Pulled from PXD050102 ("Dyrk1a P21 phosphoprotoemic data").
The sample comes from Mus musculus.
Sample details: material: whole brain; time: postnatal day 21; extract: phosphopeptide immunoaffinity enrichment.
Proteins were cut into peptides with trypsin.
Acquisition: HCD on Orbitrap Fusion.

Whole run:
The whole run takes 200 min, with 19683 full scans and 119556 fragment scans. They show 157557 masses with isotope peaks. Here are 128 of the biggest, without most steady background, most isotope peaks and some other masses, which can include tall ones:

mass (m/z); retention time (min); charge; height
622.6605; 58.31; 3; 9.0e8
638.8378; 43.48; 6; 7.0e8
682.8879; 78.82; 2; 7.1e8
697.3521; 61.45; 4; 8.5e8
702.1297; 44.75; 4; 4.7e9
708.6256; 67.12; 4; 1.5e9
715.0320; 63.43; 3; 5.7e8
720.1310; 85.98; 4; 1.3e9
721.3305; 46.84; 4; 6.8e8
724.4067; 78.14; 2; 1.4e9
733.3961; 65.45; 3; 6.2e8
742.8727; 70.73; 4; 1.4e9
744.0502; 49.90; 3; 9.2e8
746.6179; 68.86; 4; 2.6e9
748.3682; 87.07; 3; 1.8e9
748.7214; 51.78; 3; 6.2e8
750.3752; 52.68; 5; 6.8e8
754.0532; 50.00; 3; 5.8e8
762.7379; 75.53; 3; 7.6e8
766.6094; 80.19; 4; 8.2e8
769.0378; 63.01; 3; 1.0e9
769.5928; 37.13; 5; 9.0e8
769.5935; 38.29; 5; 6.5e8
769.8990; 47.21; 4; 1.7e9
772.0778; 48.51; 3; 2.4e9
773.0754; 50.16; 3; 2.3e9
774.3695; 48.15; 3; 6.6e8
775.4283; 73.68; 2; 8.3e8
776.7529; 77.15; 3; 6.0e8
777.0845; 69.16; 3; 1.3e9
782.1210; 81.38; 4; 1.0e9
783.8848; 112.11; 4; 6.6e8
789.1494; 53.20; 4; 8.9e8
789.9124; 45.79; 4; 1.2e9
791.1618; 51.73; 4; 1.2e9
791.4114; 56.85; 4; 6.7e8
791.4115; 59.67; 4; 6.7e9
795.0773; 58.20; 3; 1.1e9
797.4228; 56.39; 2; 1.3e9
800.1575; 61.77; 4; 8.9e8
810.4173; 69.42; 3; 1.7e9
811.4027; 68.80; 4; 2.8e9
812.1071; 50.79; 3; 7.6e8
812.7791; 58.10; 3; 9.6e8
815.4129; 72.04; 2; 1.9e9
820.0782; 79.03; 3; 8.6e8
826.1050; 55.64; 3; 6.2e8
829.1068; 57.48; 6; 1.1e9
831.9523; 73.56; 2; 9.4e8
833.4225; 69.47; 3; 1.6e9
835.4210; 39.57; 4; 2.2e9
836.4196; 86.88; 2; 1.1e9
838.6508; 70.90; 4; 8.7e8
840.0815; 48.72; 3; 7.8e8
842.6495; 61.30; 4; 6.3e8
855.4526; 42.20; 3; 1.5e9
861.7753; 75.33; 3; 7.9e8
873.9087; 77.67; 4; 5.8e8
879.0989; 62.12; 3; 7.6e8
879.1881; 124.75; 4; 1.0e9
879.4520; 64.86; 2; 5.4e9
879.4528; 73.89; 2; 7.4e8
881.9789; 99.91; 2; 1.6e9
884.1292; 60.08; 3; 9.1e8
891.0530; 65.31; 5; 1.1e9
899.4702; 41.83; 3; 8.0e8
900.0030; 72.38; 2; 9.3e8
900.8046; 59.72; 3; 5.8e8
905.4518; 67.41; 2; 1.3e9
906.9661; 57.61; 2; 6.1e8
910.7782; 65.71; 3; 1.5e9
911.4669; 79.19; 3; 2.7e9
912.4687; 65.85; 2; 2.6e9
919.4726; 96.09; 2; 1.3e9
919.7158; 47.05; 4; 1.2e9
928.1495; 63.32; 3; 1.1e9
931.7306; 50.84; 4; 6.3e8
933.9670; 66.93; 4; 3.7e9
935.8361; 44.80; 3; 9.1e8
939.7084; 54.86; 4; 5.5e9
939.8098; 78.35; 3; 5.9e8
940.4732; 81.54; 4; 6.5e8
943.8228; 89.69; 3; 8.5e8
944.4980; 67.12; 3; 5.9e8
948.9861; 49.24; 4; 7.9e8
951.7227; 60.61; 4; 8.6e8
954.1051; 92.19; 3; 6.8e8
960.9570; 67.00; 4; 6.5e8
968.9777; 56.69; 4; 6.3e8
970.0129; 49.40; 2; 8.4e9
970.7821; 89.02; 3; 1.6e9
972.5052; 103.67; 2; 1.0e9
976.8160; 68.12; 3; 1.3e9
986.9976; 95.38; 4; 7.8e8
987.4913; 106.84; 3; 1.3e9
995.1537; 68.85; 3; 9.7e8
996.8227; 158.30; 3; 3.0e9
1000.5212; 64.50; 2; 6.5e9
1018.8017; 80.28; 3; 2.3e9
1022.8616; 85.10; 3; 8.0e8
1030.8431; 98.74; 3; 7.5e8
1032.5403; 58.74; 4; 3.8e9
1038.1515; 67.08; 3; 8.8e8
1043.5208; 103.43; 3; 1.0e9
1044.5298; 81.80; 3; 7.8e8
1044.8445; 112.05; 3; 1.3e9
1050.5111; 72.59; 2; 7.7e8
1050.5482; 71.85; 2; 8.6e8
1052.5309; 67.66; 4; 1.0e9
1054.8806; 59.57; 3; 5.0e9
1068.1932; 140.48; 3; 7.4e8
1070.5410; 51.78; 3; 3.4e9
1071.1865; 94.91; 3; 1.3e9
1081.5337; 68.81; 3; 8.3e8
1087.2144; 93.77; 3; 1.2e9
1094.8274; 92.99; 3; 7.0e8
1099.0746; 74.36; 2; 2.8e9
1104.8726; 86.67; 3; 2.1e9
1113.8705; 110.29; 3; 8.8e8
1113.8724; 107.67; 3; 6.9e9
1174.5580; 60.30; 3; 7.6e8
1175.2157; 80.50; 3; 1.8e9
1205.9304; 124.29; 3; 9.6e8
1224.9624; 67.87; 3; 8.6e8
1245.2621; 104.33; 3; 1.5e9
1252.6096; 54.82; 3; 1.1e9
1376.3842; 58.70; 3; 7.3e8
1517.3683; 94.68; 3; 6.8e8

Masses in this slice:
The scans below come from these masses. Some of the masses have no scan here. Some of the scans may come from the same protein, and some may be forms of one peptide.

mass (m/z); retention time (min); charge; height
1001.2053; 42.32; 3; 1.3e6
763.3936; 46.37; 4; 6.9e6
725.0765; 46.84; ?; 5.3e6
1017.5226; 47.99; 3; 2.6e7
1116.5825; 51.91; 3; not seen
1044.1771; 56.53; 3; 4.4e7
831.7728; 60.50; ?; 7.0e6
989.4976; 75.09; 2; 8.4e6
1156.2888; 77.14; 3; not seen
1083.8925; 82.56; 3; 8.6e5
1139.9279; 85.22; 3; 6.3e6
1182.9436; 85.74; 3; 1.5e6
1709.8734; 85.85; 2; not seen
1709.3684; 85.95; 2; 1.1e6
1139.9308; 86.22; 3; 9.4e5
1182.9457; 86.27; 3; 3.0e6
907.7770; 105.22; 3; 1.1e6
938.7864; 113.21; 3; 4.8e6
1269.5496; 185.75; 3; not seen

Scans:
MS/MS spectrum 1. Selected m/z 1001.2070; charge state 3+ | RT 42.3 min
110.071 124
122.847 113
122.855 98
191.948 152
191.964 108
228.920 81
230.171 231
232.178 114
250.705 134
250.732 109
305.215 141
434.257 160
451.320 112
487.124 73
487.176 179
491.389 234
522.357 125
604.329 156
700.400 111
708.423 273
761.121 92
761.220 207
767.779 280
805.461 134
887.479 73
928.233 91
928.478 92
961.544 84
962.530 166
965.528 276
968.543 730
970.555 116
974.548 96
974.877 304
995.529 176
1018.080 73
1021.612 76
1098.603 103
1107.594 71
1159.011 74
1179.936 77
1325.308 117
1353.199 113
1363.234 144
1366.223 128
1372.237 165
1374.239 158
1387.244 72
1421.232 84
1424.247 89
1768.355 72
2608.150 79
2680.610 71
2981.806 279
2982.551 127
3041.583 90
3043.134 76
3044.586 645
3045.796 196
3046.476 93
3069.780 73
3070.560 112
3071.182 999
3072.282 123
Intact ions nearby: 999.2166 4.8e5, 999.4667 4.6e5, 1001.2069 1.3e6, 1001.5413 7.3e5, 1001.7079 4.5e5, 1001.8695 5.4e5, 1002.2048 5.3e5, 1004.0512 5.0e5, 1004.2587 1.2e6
Match: [TMTpro]-ES[Phospho]TEEK[TMTpro]PK[TMTpro]DAADGEAK[TMTpro]
Confidence: tentative
Alternative assignments: [TMTpro]-EST[Phospho]EEK[TMTpro]PK[TMTpro]DAADGEAK[TMTpro] - tentative
The doubt is over which residue is modified.
Assigned peaks (top candidate):
305.215	intact tag
434.257	b1
451.320	y1
522.357	y2
604.329	b3-H3PO4
708.423	y4
805.461	y10 2+
961.544	b8 2+
965.528	y7
968.543	precursor-H3PO4 3+
995.529	precursor-NH3 3+
1021.612	y11 2+
1098.603	b12-H3PO4 2+

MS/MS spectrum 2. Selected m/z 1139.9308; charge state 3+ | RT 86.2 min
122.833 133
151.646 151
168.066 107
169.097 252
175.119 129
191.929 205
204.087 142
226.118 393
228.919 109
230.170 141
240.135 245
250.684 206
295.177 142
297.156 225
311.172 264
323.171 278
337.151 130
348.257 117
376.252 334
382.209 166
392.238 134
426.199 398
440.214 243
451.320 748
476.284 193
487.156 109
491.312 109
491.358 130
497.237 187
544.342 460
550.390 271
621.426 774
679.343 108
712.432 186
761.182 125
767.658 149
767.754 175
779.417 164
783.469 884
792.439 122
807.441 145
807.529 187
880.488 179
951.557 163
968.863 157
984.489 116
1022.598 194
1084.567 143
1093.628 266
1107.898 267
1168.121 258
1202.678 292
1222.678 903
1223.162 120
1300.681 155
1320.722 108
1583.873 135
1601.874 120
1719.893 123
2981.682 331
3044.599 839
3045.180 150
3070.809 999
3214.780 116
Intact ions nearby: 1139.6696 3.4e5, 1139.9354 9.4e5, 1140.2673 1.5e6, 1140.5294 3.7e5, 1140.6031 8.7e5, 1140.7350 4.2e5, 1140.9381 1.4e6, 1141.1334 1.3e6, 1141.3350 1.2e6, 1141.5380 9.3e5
Match: [TMTpro]-APAPAAPAAAEPQAEAPAAAASS[Phospho]EQSVAVK[TMTpro]
Confidence: tentative
Alternative assignments: [TMTpro]-APAPAAPAAAEPQAEAPAAAAS[Phospho]SEQSVAVK[TMTpro] - tentative
The doubt is over which residue is modified.
Assigned peaks (top candidate):
240.135	APA internal
297.156	PQA internal
311.172	APAA internal
348.257	a1
376.252	b1
382.209	PAAAA internal
426.199	AEPQ internal
440.214	PAAAE internal
451.320	y1
497.237	PQAEA internal
544.342	b3
550.390	y2
621.426	y3
712.432	b5
783.469	b6
807.529	y5
951.557	b8
1022.598	b9
1093.628	b10
1222.678	b11
1601.874	y14-H3PO4

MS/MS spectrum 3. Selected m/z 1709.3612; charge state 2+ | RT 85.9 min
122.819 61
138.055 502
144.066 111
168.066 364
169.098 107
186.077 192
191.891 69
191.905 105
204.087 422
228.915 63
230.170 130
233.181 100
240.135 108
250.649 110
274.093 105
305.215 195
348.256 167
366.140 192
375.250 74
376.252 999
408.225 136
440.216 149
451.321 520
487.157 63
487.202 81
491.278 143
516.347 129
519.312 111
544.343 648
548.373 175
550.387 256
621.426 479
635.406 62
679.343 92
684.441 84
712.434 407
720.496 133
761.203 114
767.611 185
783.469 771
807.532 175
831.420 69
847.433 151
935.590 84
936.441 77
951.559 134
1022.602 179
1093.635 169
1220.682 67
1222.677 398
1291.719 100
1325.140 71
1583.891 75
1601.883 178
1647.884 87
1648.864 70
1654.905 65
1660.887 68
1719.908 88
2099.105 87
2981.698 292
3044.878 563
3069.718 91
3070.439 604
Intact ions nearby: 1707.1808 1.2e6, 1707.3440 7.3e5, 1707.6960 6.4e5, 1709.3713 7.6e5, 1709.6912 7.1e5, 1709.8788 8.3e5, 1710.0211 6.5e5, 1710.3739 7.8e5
Match: [TMTpro]-APAPAAPAAAEPQAEAPAAAASS[Phospho]EQSVAVK[TMTpro]
Confidence: tentative
Alternative assignments: [TMTpro]-APAPAAPAAAEPQAEAPAAAAS[Phospho]SEQSVAVK[TMTpro] - tentative
The doubt is over which residue is modified.
Assigned peaks (top candidate):
169.098	PA internal
240.135	APA internal
305.215	intact tag
348.256	a1
376.252	b1
408.225	PAPAA internal
440.216	PAAAE internal
451.321	y1
516.347	a3
544.343	b3
550.387	y2
621.426	y3
684.441	a5
712.434	b5
720.496	y4
783.469	b6
807.532	y5
935.590	y6
951.559	b8
1022.602	b9
1093.635	b10
1220.682	y9-H3PO4
1222.677	b11
1291.719	y10-H3PO4
1601.883	y14-H3PO4
1647.884	b15

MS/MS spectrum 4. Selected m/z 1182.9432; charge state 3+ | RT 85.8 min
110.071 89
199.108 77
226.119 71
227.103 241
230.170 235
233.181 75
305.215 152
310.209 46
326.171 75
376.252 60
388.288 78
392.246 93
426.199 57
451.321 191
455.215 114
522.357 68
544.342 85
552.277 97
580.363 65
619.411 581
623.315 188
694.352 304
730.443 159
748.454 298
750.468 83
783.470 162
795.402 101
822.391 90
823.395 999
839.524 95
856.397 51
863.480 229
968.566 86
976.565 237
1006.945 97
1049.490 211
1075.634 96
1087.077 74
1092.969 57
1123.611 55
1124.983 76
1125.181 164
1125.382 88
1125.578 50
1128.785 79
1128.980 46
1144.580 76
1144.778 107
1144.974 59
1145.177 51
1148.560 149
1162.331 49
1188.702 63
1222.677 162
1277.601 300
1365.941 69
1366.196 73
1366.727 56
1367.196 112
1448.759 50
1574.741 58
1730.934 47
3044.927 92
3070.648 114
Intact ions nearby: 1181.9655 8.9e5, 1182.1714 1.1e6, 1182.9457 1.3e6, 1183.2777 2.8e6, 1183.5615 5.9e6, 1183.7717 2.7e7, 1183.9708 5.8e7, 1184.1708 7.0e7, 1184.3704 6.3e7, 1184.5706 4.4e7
Match: [TMTpro]-APAPAAPAAAEPQAEAPAAAASSEQS[Phospho]VAVK[TMTpro]E
Confidence: tentative
Alternative assignments: [TMTpro]-APAPAAPAAAEPQAEAPAAAAS[Phospho]SEQSVAVK[TMTpro]E - doubtful; [TMTpro]-APAPAAPAAAEPQAEAPAAAASS[Phospho]EQSVAVK[TMTpro]E - doubtful
The doubt is over which residue is modified.
Assigned peaks (top candidate):
305.215	intact tag
376.252	b1
544.342	b3
580.363	y2
750.468	y4
783.470	b6
822.391	y13-NH3 2+
1222.677	b11
1730.934	y15-H3PO4

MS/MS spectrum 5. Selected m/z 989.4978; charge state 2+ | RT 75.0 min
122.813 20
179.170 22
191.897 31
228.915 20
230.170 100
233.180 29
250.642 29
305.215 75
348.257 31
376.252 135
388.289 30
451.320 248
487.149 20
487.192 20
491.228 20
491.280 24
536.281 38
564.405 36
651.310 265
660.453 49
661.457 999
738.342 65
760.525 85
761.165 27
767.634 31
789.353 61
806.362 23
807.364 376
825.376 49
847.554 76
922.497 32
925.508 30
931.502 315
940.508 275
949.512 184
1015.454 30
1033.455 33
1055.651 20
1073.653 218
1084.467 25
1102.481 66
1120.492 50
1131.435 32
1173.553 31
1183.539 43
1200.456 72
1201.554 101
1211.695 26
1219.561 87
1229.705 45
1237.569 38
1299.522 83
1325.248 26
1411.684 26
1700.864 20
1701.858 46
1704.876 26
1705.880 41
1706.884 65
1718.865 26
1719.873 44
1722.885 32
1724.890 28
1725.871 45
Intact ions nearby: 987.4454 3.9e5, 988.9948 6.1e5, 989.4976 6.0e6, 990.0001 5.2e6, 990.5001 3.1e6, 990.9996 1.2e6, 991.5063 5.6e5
Match: [TMTpro]-AC[Carbamidomethyl]DSS[Phospho]PESVPLK[TMTpro]
Confidence: confident
Assigned peaks:
305.215	intact tag
348.257	a1
376.252	b1
451.320	y1
536.281	b2
564.405	y2
651.310	b3
661.457	y3
738.342	b4
760.525	y4
807.364	b5-H3PO4
847.554	y5
940.508	precursor-H3PO4 2+
1033.455	b7-H3PO4
1055.651	y7-H2O
1073.653	y7
1120.492	b8-H3PO4
1131.435	b7
1200.456	b8-H2O
1219.561	b9-H3PO4
1229.705	y9-H3PO4
1299.522	b9-H2O

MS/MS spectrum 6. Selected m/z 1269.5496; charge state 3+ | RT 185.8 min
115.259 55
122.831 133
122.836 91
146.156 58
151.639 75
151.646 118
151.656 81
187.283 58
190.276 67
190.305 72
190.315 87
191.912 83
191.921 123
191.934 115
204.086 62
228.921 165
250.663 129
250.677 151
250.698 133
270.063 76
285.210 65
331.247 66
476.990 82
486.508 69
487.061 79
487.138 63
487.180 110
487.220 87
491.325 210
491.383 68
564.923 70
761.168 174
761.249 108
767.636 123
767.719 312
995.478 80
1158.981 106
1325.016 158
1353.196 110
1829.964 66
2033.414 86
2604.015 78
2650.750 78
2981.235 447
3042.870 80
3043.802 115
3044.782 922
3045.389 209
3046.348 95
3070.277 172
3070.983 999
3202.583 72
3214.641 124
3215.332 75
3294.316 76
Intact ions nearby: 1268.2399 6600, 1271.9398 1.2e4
Match: unknown

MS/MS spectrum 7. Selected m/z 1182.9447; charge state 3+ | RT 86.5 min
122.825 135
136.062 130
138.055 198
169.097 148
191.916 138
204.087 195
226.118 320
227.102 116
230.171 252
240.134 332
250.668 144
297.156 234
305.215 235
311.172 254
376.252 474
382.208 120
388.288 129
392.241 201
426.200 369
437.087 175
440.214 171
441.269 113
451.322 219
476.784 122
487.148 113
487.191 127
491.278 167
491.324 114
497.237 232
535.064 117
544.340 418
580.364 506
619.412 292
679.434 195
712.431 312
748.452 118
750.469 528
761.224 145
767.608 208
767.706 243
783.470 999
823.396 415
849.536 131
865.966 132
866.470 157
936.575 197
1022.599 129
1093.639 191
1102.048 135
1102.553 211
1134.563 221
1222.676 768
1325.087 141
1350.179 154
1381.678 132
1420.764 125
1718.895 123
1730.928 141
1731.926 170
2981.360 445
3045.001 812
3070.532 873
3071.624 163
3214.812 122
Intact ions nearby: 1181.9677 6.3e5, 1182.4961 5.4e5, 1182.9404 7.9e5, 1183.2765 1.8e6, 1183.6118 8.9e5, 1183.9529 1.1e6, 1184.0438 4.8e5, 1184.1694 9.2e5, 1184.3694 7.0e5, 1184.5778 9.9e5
Match: [TMTpro]-APAPAAPAAAEPQAEAPAAAASS[Phospho]EQSVAVK[TMTpro]E
Confidence: tentative
Alternative assignments: [TMTpro]-APAPAAPAAAEPQAEAPAAAAS[Phospho]SEQSVAVK[TMTpro]E - doubtful
The doubt is over which residue is modified.
Assigned peaks (top candidate):
240.134	APA internal
297.156	PQA internal
305.215	intact tag
311.172	APAA internal
376.252	b1
382.208	PAAAA internal
426.200	AEPQ internal
440.214	PAAAE internal
497.237	PQAEA internal
544.340	b3
580.364	y2
679.434	y3
712.431	b5
750.469	y4
783.470	b6
849.536	y5
865.966	y15-H3PO4 2+
866.470	y15-H3PO4 2+ iso1
936.575	y6
1022.599	b9
1093.639	b10
1222.676	b11
1420.764	y11-H3PO4
1718.895	b16
1730.928	y15-H3PO4
1731.926	y15-H3PO4 iso1

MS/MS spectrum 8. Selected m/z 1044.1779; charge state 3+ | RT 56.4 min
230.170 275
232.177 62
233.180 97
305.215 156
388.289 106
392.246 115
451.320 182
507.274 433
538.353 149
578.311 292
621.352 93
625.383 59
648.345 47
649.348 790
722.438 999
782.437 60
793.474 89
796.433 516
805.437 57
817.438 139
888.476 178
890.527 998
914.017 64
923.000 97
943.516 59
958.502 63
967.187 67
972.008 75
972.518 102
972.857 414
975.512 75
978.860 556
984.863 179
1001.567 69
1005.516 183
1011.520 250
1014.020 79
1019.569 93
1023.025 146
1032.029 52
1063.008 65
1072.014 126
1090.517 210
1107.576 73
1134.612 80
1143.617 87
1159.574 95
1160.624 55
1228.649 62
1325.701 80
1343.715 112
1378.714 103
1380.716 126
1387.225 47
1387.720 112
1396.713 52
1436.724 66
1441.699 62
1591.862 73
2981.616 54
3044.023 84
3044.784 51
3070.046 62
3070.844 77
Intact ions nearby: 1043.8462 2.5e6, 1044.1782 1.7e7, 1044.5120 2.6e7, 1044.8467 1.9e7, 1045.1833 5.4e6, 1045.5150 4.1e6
Match: [TMTpro]-SDAAPAASDS[Phospho]K[TMTpro]PSS[Phospho]AEPAPSSK[TMTpro]
Confidence: tentative
Alternative assignments: [TMTpro]-SDAAPAASDS[Phospho]K[TMTpro]PS[Phospho]SAEPAPSSK[TMTpro] - tentative
The doubt is over which residue is modified.
Assigned peaks (top candidate):
305.215	intact tag
392.246	b1
451.320	y1
507.274	b2
538.353	y2
578.311	b3
621.352	a4
625.383	y3
649.348	b4
722.438	y4
793.474	y5
796.433	b11-H3PO4 2+
817.438	b6
888.476	b7
890.527	y6
972.008	y13-H3PO4 2+
972.518	y13-H3PO4 2+ iso1
975.512	b8
1001.567	y7-H2O
1011.520	precursor-H3PO4 3+
1019.569	y7
1072.014	b16-H3PO4 2+
1343.715	y11-H3PO4
1441.699	y11
1591.862	b11-H3PO4

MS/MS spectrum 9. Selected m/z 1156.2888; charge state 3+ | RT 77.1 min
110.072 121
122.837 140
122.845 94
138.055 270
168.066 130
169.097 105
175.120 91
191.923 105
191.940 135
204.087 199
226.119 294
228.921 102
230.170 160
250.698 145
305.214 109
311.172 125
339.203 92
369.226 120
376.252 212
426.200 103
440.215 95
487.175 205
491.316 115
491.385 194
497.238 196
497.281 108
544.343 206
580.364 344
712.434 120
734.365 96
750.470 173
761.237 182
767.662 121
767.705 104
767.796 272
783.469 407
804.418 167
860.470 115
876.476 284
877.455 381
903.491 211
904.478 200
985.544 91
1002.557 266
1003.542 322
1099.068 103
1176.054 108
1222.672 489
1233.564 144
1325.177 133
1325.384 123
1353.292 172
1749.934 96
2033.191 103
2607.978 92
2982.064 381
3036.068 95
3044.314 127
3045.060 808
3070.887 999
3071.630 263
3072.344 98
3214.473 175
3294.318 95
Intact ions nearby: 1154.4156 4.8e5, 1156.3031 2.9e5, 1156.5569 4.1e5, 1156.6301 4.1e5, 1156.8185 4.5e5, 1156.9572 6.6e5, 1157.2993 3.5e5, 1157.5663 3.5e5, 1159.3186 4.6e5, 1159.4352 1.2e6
Match: [TMTpro]-APAPAAPAAAEPQAEAPAAAASSEQSVAVK[TMTpro]E
Confidence: tentative
Assigned peaks:
305.214	intact tag
376.252	b1
544.343	b3
580.364	y2
712.434	b5
750.470	y4
783.469	b6
1222.672	b11

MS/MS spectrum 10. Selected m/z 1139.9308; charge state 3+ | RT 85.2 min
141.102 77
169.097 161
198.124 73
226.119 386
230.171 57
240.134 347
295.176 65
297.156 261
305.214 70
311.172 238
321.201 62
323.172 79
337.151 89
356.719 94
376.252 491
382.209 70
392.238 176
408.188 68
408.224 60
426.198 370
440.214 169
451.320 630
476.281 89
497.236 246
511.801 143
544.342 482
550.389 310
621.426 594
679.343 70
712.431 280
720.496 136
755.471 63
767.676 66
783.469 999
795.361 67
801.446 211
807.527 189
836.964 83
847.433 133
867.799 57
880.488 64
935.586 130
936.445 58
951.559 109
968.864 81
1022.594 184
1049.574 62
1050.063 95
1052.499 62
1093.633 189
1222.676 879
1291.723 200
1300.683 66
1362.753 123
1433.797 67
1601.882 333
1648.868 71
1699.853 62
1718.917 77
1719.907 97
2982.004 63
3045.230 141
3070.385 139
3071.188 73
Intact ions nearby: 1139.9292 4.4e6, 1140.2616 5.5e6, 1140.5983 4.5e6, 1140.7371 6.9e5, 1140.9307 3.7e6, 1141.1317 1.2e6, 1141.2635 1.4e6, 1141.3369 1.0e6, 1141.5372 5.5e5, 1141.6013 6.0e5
Match: [TMTpro]-APAPAAPAAAEPQAEAPAAAASS[Phospho]EQSVAVK[TMTpro]
Confidence: tentative
Alternative assignments: [TMTpro]-APAPAAPAAAEPQAEAPAAAAS[Phospho]SEQSVAVK[TMTpro] - tentative
The doubt is over which residue is modified.
Assigned peaks (top candidate):
141.102	PA-CO internal
169.097	PA internal
198.124	PQ-CO internal
226.119	PQ internal
240.134	APA internal
297.156	PQA internal
305.214	intact tag
311.172	APAA internal
376.252	b1
382.209	PAAAA internal
408.224	PAPAA internal
426.198	AEPQ internal
440.214	PAAAE internal
451.320	y1
497.236	PQAEA internal
544.342	b3
550.389	y2
621.426	y3
712.431	b5
720.496	y4
755.471	a6
783.469	b6
801.446	y14-H3PO4 2+
807.527	y5
836.964	y15-H3PO4 2+
935.586	y6
951.559	b8
1022.594	b9
1093.633	b10
1222.676	b11
1291.723	y10-H3PO4
1362.753	y11-H3PO4
1433.797	y12-H3PO4
1601.882	y14-H3PO4
1699.853	y14
1718.917	b16
1719.907	b16 iso1

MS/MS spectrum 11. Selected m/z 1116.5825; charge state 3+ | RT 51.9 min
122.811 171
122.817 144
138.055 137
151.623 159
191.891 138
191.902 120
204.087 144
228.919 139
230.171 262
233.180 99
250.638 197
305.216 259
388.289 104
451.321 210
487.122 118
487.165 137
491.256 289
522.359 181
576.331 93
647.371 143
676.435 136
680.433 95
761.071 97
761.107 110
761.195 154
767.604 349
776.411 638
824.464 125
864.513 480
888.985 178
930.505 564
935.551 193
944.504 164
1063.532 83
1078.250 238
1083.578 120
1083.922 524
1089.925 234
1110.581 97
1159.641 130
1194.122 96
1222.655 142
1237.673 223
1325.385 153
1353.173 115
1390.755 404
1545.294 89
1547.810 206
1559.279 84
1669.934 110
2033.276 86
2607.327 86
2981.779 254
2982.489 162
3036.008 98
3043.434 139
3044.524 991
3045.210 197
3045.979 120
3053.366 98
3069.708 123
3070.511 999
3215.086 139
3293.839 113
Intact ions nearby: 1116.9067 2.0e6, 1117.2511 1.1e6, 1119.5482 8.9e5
Match: [TMTpro]-PSSAEPAPSSK[TMTpro]ET[Phospho]PAASEAPSSAAK[TMTpro]
Confidence: confident
Assigned peaks:
305.216	intact tag
451.321	y1
522.359	y2
576.331	b3
647.371	b4
680.433	y4
776.411	b5
824.464	b11 2+
864.513	y6
888.985	b12 2+
930.505	b13-H3PO4 2+
935.551	y7
944.504	b7
1063.532	b15 2+
1083.922	precursor-H3PO4 3+
1110.581	y16 2+
1194.122	y18-NH3 2+
1222.655	y10
1237.673	y20-H3PO4 2+
1390.755	y12

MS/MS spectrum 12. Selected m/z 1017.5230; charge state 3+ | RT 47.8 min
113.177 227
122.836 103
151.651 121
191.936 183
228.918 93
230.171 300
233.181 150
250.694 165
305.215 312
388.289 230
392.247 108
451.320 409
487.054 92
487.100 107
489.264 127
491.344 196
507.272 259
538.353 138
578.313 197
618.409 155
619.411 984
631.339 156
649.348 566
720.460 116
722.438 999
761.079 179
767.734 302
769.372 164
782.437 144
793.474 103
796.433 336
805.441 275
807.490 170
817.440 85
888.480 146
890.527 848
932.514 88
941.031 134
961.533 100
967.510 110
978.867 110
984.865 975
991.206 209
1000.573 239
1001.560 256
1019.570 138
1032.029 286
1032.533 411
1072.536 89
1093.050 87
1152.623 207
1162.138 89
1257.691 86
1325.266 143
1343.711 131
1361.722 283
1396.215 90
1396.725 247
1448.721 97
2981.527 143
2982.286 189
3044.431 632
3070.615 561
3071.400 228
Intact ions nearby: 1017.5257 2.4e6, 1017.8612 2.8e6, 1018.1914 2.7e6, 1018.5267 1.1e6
Match: [TMTpro]-SDAAPAAS[Phospho]DSK[TMTpro]PSSAEPAPSSK[TMTpro]
Confidence: fairly confident
Assigned peaks:
305.215	intact tag
392.247	b1
451.320	y1
489.264	b2-H2O
507.272	b2
538.353	y2
578.313	b3
631.339	b4-H2O
649.348	b4
722.438	y4
793.474	y5
796.433	b11-H3PO4 2+
817.440	b6
888.480	b7
890.527	y6
932.514	y13-NH3 2+
941.031	y13 2+
967.510	b15-H3PO4 2+
984.865	precursor-H3PO4 3+
1001.560	y7-H2O
1019.570	y7
1032.029	b16-H3PO4 2+
1032.533	b16-H3PO4 2+ iso1
1152.623	y18-H3PO4 2+
1343.711	y11-H2O
1361.722	y11

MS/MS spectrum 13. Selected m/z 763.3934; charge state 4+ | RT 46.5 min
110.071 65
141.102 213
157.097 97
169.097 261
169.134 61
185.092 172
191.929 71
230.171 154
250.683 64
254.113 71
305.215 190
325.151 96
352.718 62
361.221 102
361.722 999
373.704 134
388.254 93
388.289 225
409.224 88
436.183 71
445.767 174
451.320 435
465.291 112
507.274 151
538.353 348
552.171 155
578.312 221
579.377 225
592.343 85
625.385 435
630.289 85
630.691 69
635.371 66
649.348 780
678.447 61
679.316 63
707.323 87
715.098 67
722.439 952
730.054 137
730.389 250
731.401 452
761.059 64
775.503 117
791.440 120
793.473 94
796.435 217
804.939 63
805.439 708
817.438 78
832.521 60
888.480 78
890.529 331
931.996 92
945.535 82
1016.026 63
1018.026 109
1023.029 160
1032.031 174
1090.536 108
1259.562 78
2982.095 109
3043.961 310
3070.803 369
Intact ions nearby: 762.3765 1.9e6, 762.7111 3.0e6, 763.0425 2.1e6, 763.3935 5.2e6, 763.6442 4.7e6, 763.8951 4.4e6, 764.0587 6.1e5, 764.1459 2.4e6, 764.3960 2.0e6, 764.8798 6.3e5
Match: [TMTpro]-SDAAPAASDSK[TMTpro]PS[Phospho]SAEPAPSSK[TMTpro]
Confidence: tentative
Alternative assignments: [TMTpro]-SDAAPAASDSK[TMTpro]PSS[Phospho]AEPAPSSK[TMTpro] - doubtful; [TMTpro]-SDAAPAASDS[Phospho]K[TMTpro]PSSAEPAPSSK[TMTpro] - doubtful
The doubt is over which residue is modified.
Assigned peaks (top candidate):
141.102	AP-CO internal
157.097	PS-CO internal
169.097	AP internal
185.092	PS internal
305.215	intact tag
352.718	y4-H2O 2+
361.722	y4 2+
445.767	y6 2+
451.320	y1
507.274	b2
538.353	y2
552.171	PS[Phospho]SAE internal
578.312	b3
625.385	y3
635.371	DSK[TMTpro] internal
649.348	b4
722.439	y4
793.473	y5
796.435	b11-H2O 2+
805.439	b11 2+
817.438	b6
888.480	b7
890.529	y6
931.996	b14-H3PO4 2+
1032.031	b16-H3PO4 2+
1090.536	b9

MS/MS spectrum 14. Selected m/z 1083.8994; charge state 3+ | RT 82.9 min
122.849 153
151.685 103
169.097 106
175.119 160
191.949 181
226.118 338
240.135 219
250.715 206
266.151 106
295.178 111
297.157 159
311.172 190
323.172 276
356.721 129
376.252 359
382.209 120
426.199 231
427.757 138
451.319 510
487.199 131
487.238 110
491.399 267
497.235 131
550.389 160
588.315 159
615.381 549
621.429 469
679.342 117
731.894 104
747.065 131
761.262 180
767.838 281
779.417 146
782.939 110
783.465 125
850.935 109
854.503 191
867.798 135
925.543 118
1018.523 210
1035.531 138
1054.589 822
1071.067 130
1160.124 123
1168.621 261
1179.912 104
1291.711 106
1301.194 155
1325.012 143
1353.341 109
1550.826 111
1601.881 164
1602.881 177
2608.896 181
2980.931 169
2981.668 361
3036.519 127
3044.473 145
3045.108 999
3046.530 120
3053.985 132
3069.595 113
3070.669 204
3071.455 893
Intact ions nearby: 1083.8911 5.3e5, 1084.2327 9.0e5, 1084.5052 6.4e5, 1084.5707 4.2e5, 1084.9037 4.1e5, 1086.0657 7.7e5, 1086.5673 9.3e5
Match: [TMTpro]-APAAPAAAEPQAEAPAAAASSEQS[Phospho]VAVK[TMTpro]
Confidence: tentative
Alternative assignments: [TMTpro]-APAAPAAAEPQAEAPAAAASS[Phospho]EQSVAVK[TMTpro] - doubtful; [TMTpro]-APAAPAAAEPQAEAPAAAAS[Phospho]SEQSVAVK[TMTpro] - doubtful
The doubt is over which residue is modified.
Assigned peaks (top candidate):
240.135	PAA internal
297.157	PQA internal
311.172	AAPA internal
376.252	b1
382.209	PAAAA internal
426.199	AEPQ internal
451.319	y1
497.235	PQAEA internal
550.389	y2
615.381	b4
621.429	y3
783.465	b6
854.503	b7
925.543	b8
1054.589	b9
1291.711	y10-H3PO4
1550.826	b14
1601.881	y14-H3PO4
1602.881	y14-H3PO4 iso1

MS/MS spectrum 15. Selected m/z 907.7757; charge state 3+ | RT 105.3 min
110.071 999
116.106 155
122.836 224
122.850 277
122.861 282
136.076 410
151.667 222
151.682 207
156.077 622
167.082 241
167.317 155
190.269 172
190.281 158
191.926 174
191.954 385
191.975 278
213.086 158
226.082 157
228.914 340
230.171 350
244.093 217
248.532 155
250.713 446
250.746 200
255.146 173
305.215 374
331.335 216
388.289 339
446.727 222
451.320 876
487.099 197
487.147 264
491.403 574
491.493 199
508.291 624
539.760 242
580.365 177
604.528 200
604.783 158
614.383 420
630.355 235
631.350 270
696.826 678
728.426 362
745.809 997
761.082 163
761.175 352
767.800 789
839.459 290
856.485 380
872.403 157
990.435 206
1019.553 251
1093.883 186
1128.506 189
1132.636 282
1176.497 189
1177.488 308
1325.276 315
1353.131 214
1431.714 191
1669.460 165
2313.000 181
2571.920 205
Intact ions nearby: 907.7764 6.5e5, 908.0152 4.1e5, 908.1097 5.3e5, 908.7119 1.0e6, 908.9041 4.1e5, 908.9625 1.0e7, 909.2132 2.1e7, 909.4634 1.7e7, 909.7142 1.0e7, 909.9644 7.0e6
Match: [TMTpro]-GQGT[Phospho]FDGEENAVLYQNYK[TMTpro]
Confidence: confident
Assigned peaks:
136.076	immonium Y
305.215	intact tag
451.320	y1
614.383	y2
630.355	b4-H3PO4
728.426	y3
839.459	y4-NH3
856.485	y4
990.435	b6
1019.553	y5
1132.636	y6
1176.497	b8

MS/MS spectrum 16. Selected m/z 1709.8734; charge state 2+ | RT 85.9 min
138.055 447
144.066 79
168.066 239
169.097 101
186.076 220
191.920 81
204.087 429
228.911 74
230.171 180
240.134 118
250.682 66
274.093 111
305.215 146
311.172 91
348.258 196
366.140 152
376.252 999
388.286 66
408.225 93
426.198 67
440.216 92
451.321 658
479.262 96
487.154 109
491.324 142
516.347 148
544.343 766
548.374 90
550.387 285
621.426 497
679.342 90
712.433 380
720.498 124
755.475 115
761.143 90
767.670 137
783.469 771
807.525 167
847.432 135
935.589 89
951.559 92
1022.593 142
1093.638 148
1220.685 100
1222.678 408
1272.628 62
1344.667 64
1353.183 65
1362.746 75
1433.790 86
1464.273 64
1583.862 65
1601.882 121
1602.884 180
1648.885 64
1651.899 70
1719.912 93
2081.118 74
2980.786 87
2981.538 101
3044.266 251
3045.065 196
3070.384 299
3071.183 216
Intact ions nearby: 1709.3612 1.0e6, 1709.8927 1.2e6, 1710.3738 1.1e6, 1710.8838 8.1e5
Match: [TMTpro]-APAPAAPAAAEPQ[Deamidated]AEAPAAAAS[Phospho]SEQSVAVK[TMTpro]
Confidence: tentative
Alternative assignments: [TMTpro]-APAPAAPAAAEPQAEAPAAAAS[Phospho]SEQSVAVK[TMTpro] picked at isotope +1 - doubtful; [TMTpro]-APAPAAPAAAEPQAEAPAAAASS[Phospho]EQSVAVK[TMTpro] picked at isotope +1 - doubtful
Assigned peaks (top candidate):
169.097	PA internal
240.134	APA internal
305.215	intact tag
311.172	APAA internal
348.258	a1
376.252	b1
408.225	PAPAA internal
440.216	PAAAE internal
451.321	y1
479.262	PAAPAA internal
516.347	a3
544.343	b3
550.387	y2
621.426	y3
712.433	b5
720.498	y4
755.475	a6
783.469	b6
807.525	y5
935.589	y6
951.559	b8
1022.593	b9
1093.638	b10
1220.685	y9-H3PO4
1222.678	b11
1362.746	y11-H3PO4
1433.790	y12-H3PO4
1601.882	y14-H3PO4
1602.884	y14-H3PO4 iso1

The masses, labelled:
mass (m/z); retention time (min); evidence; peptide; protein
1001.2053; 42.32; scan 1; [TMTpro]-ES[Phospho]TEEK[TMTpro]PK[TMTpro]DAADGEAK[TMTpro] (site uncertain); Basp1
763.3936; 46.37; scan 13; [TMTpro]-SDAAPAASDSK[TMTpro]PS[Phospho]SAEPAPSSK[TMTpro] (site uncertain); Basp1
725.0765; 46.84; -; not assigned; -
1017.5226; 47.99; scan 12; [TMTpro]-SDAAPAAS[Phospho]DSK[TMTpro]PSSAEPAPSSK[TMTpro]; Basp1
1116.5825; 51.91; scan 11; [TMTpro]-PSSAEPAPSSK[TMTpro]ET[Phospho]PAASEAPSSAAK[TMTpro]; Basp1
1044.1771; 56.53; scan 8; [TMTpro]-SDAAPAASDS[Phospho]K[TMTpro]PSS[Phospho]AEPAPSSK[TMTpro] (site uncertain); Basp1
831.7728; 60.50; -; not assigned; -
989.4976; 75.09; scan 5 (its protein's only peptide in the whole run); [TMTpro]-AC[Carbamidomethyl]DSS[Phospho]PESVPLK[TMTpro]; Lrig1 (rests on one peptide)
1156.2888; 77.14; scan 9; [TMTpro]-APAPAAPAAAEPQAEAPAAAASSEQSVAVK[TMTpro]E (uncertain); Basp1, if the peptide is right
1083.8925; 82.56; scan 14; [TMTpro]-APAAPAAAEPQAEAPAAAASSEQS[Phospho]VAVK[TMTpro] (site uncertain); Basp1
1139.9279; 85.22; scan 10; [TMTpro]-APAPAAPAAAEPQAEAPAAAASS[Phospho]EQSVAVK[TMTpro] (site uncertain); Basp1
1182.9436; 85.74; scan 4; [TMTpro]-APAPAAPAAAEPQAEAPAAAASSEQS[Phospho]VAVK[TMTpro]E (site uncertain); Basp1
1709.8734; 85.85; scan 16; [TMTpro]-APAPAAPAAAEPQ[Deamidated]AEAPAAAAS[Phospho]SEQSVAVK[TMTpro] (modification uncertain); Basp1
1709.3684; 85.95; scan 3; [TMTpro]-APAPAAPAAAEPQAEAPAAAASS[Phospho]EQSVAVK[TMTpro] (site uncertain); Basp1
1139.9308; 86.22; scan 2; [TMTpro]-APAPAAPAAAEPQAEAPAAAASS[Phospho]EQSVAVK[TMTpro] (site uncertain); Basp1
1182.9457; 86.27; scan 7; [TMTpro]-APAPAAPAAAEPQAEAPAAAASS[Phospho]EQSVAVK[TMTpro]E (site uncertain); Basp1
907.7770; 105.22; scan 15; [TMTpro]-GQGT[Phospho]FDGEENAVLYQNYK[TMTpro]; Arhgef26
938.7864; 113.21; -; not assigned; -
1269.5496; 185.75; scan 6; not assigned; -

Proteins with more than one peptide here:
- Scans 1, 2, 3, 4, 7, 8, 10, 11, 12, 13, 14 and 16: 6 peptides of Brain acid soluble protein 1 (Basp1, Q91XV3). These scans cover residues 53-68 and 160-226 of its 226 residues. Scan 9 may belong here too.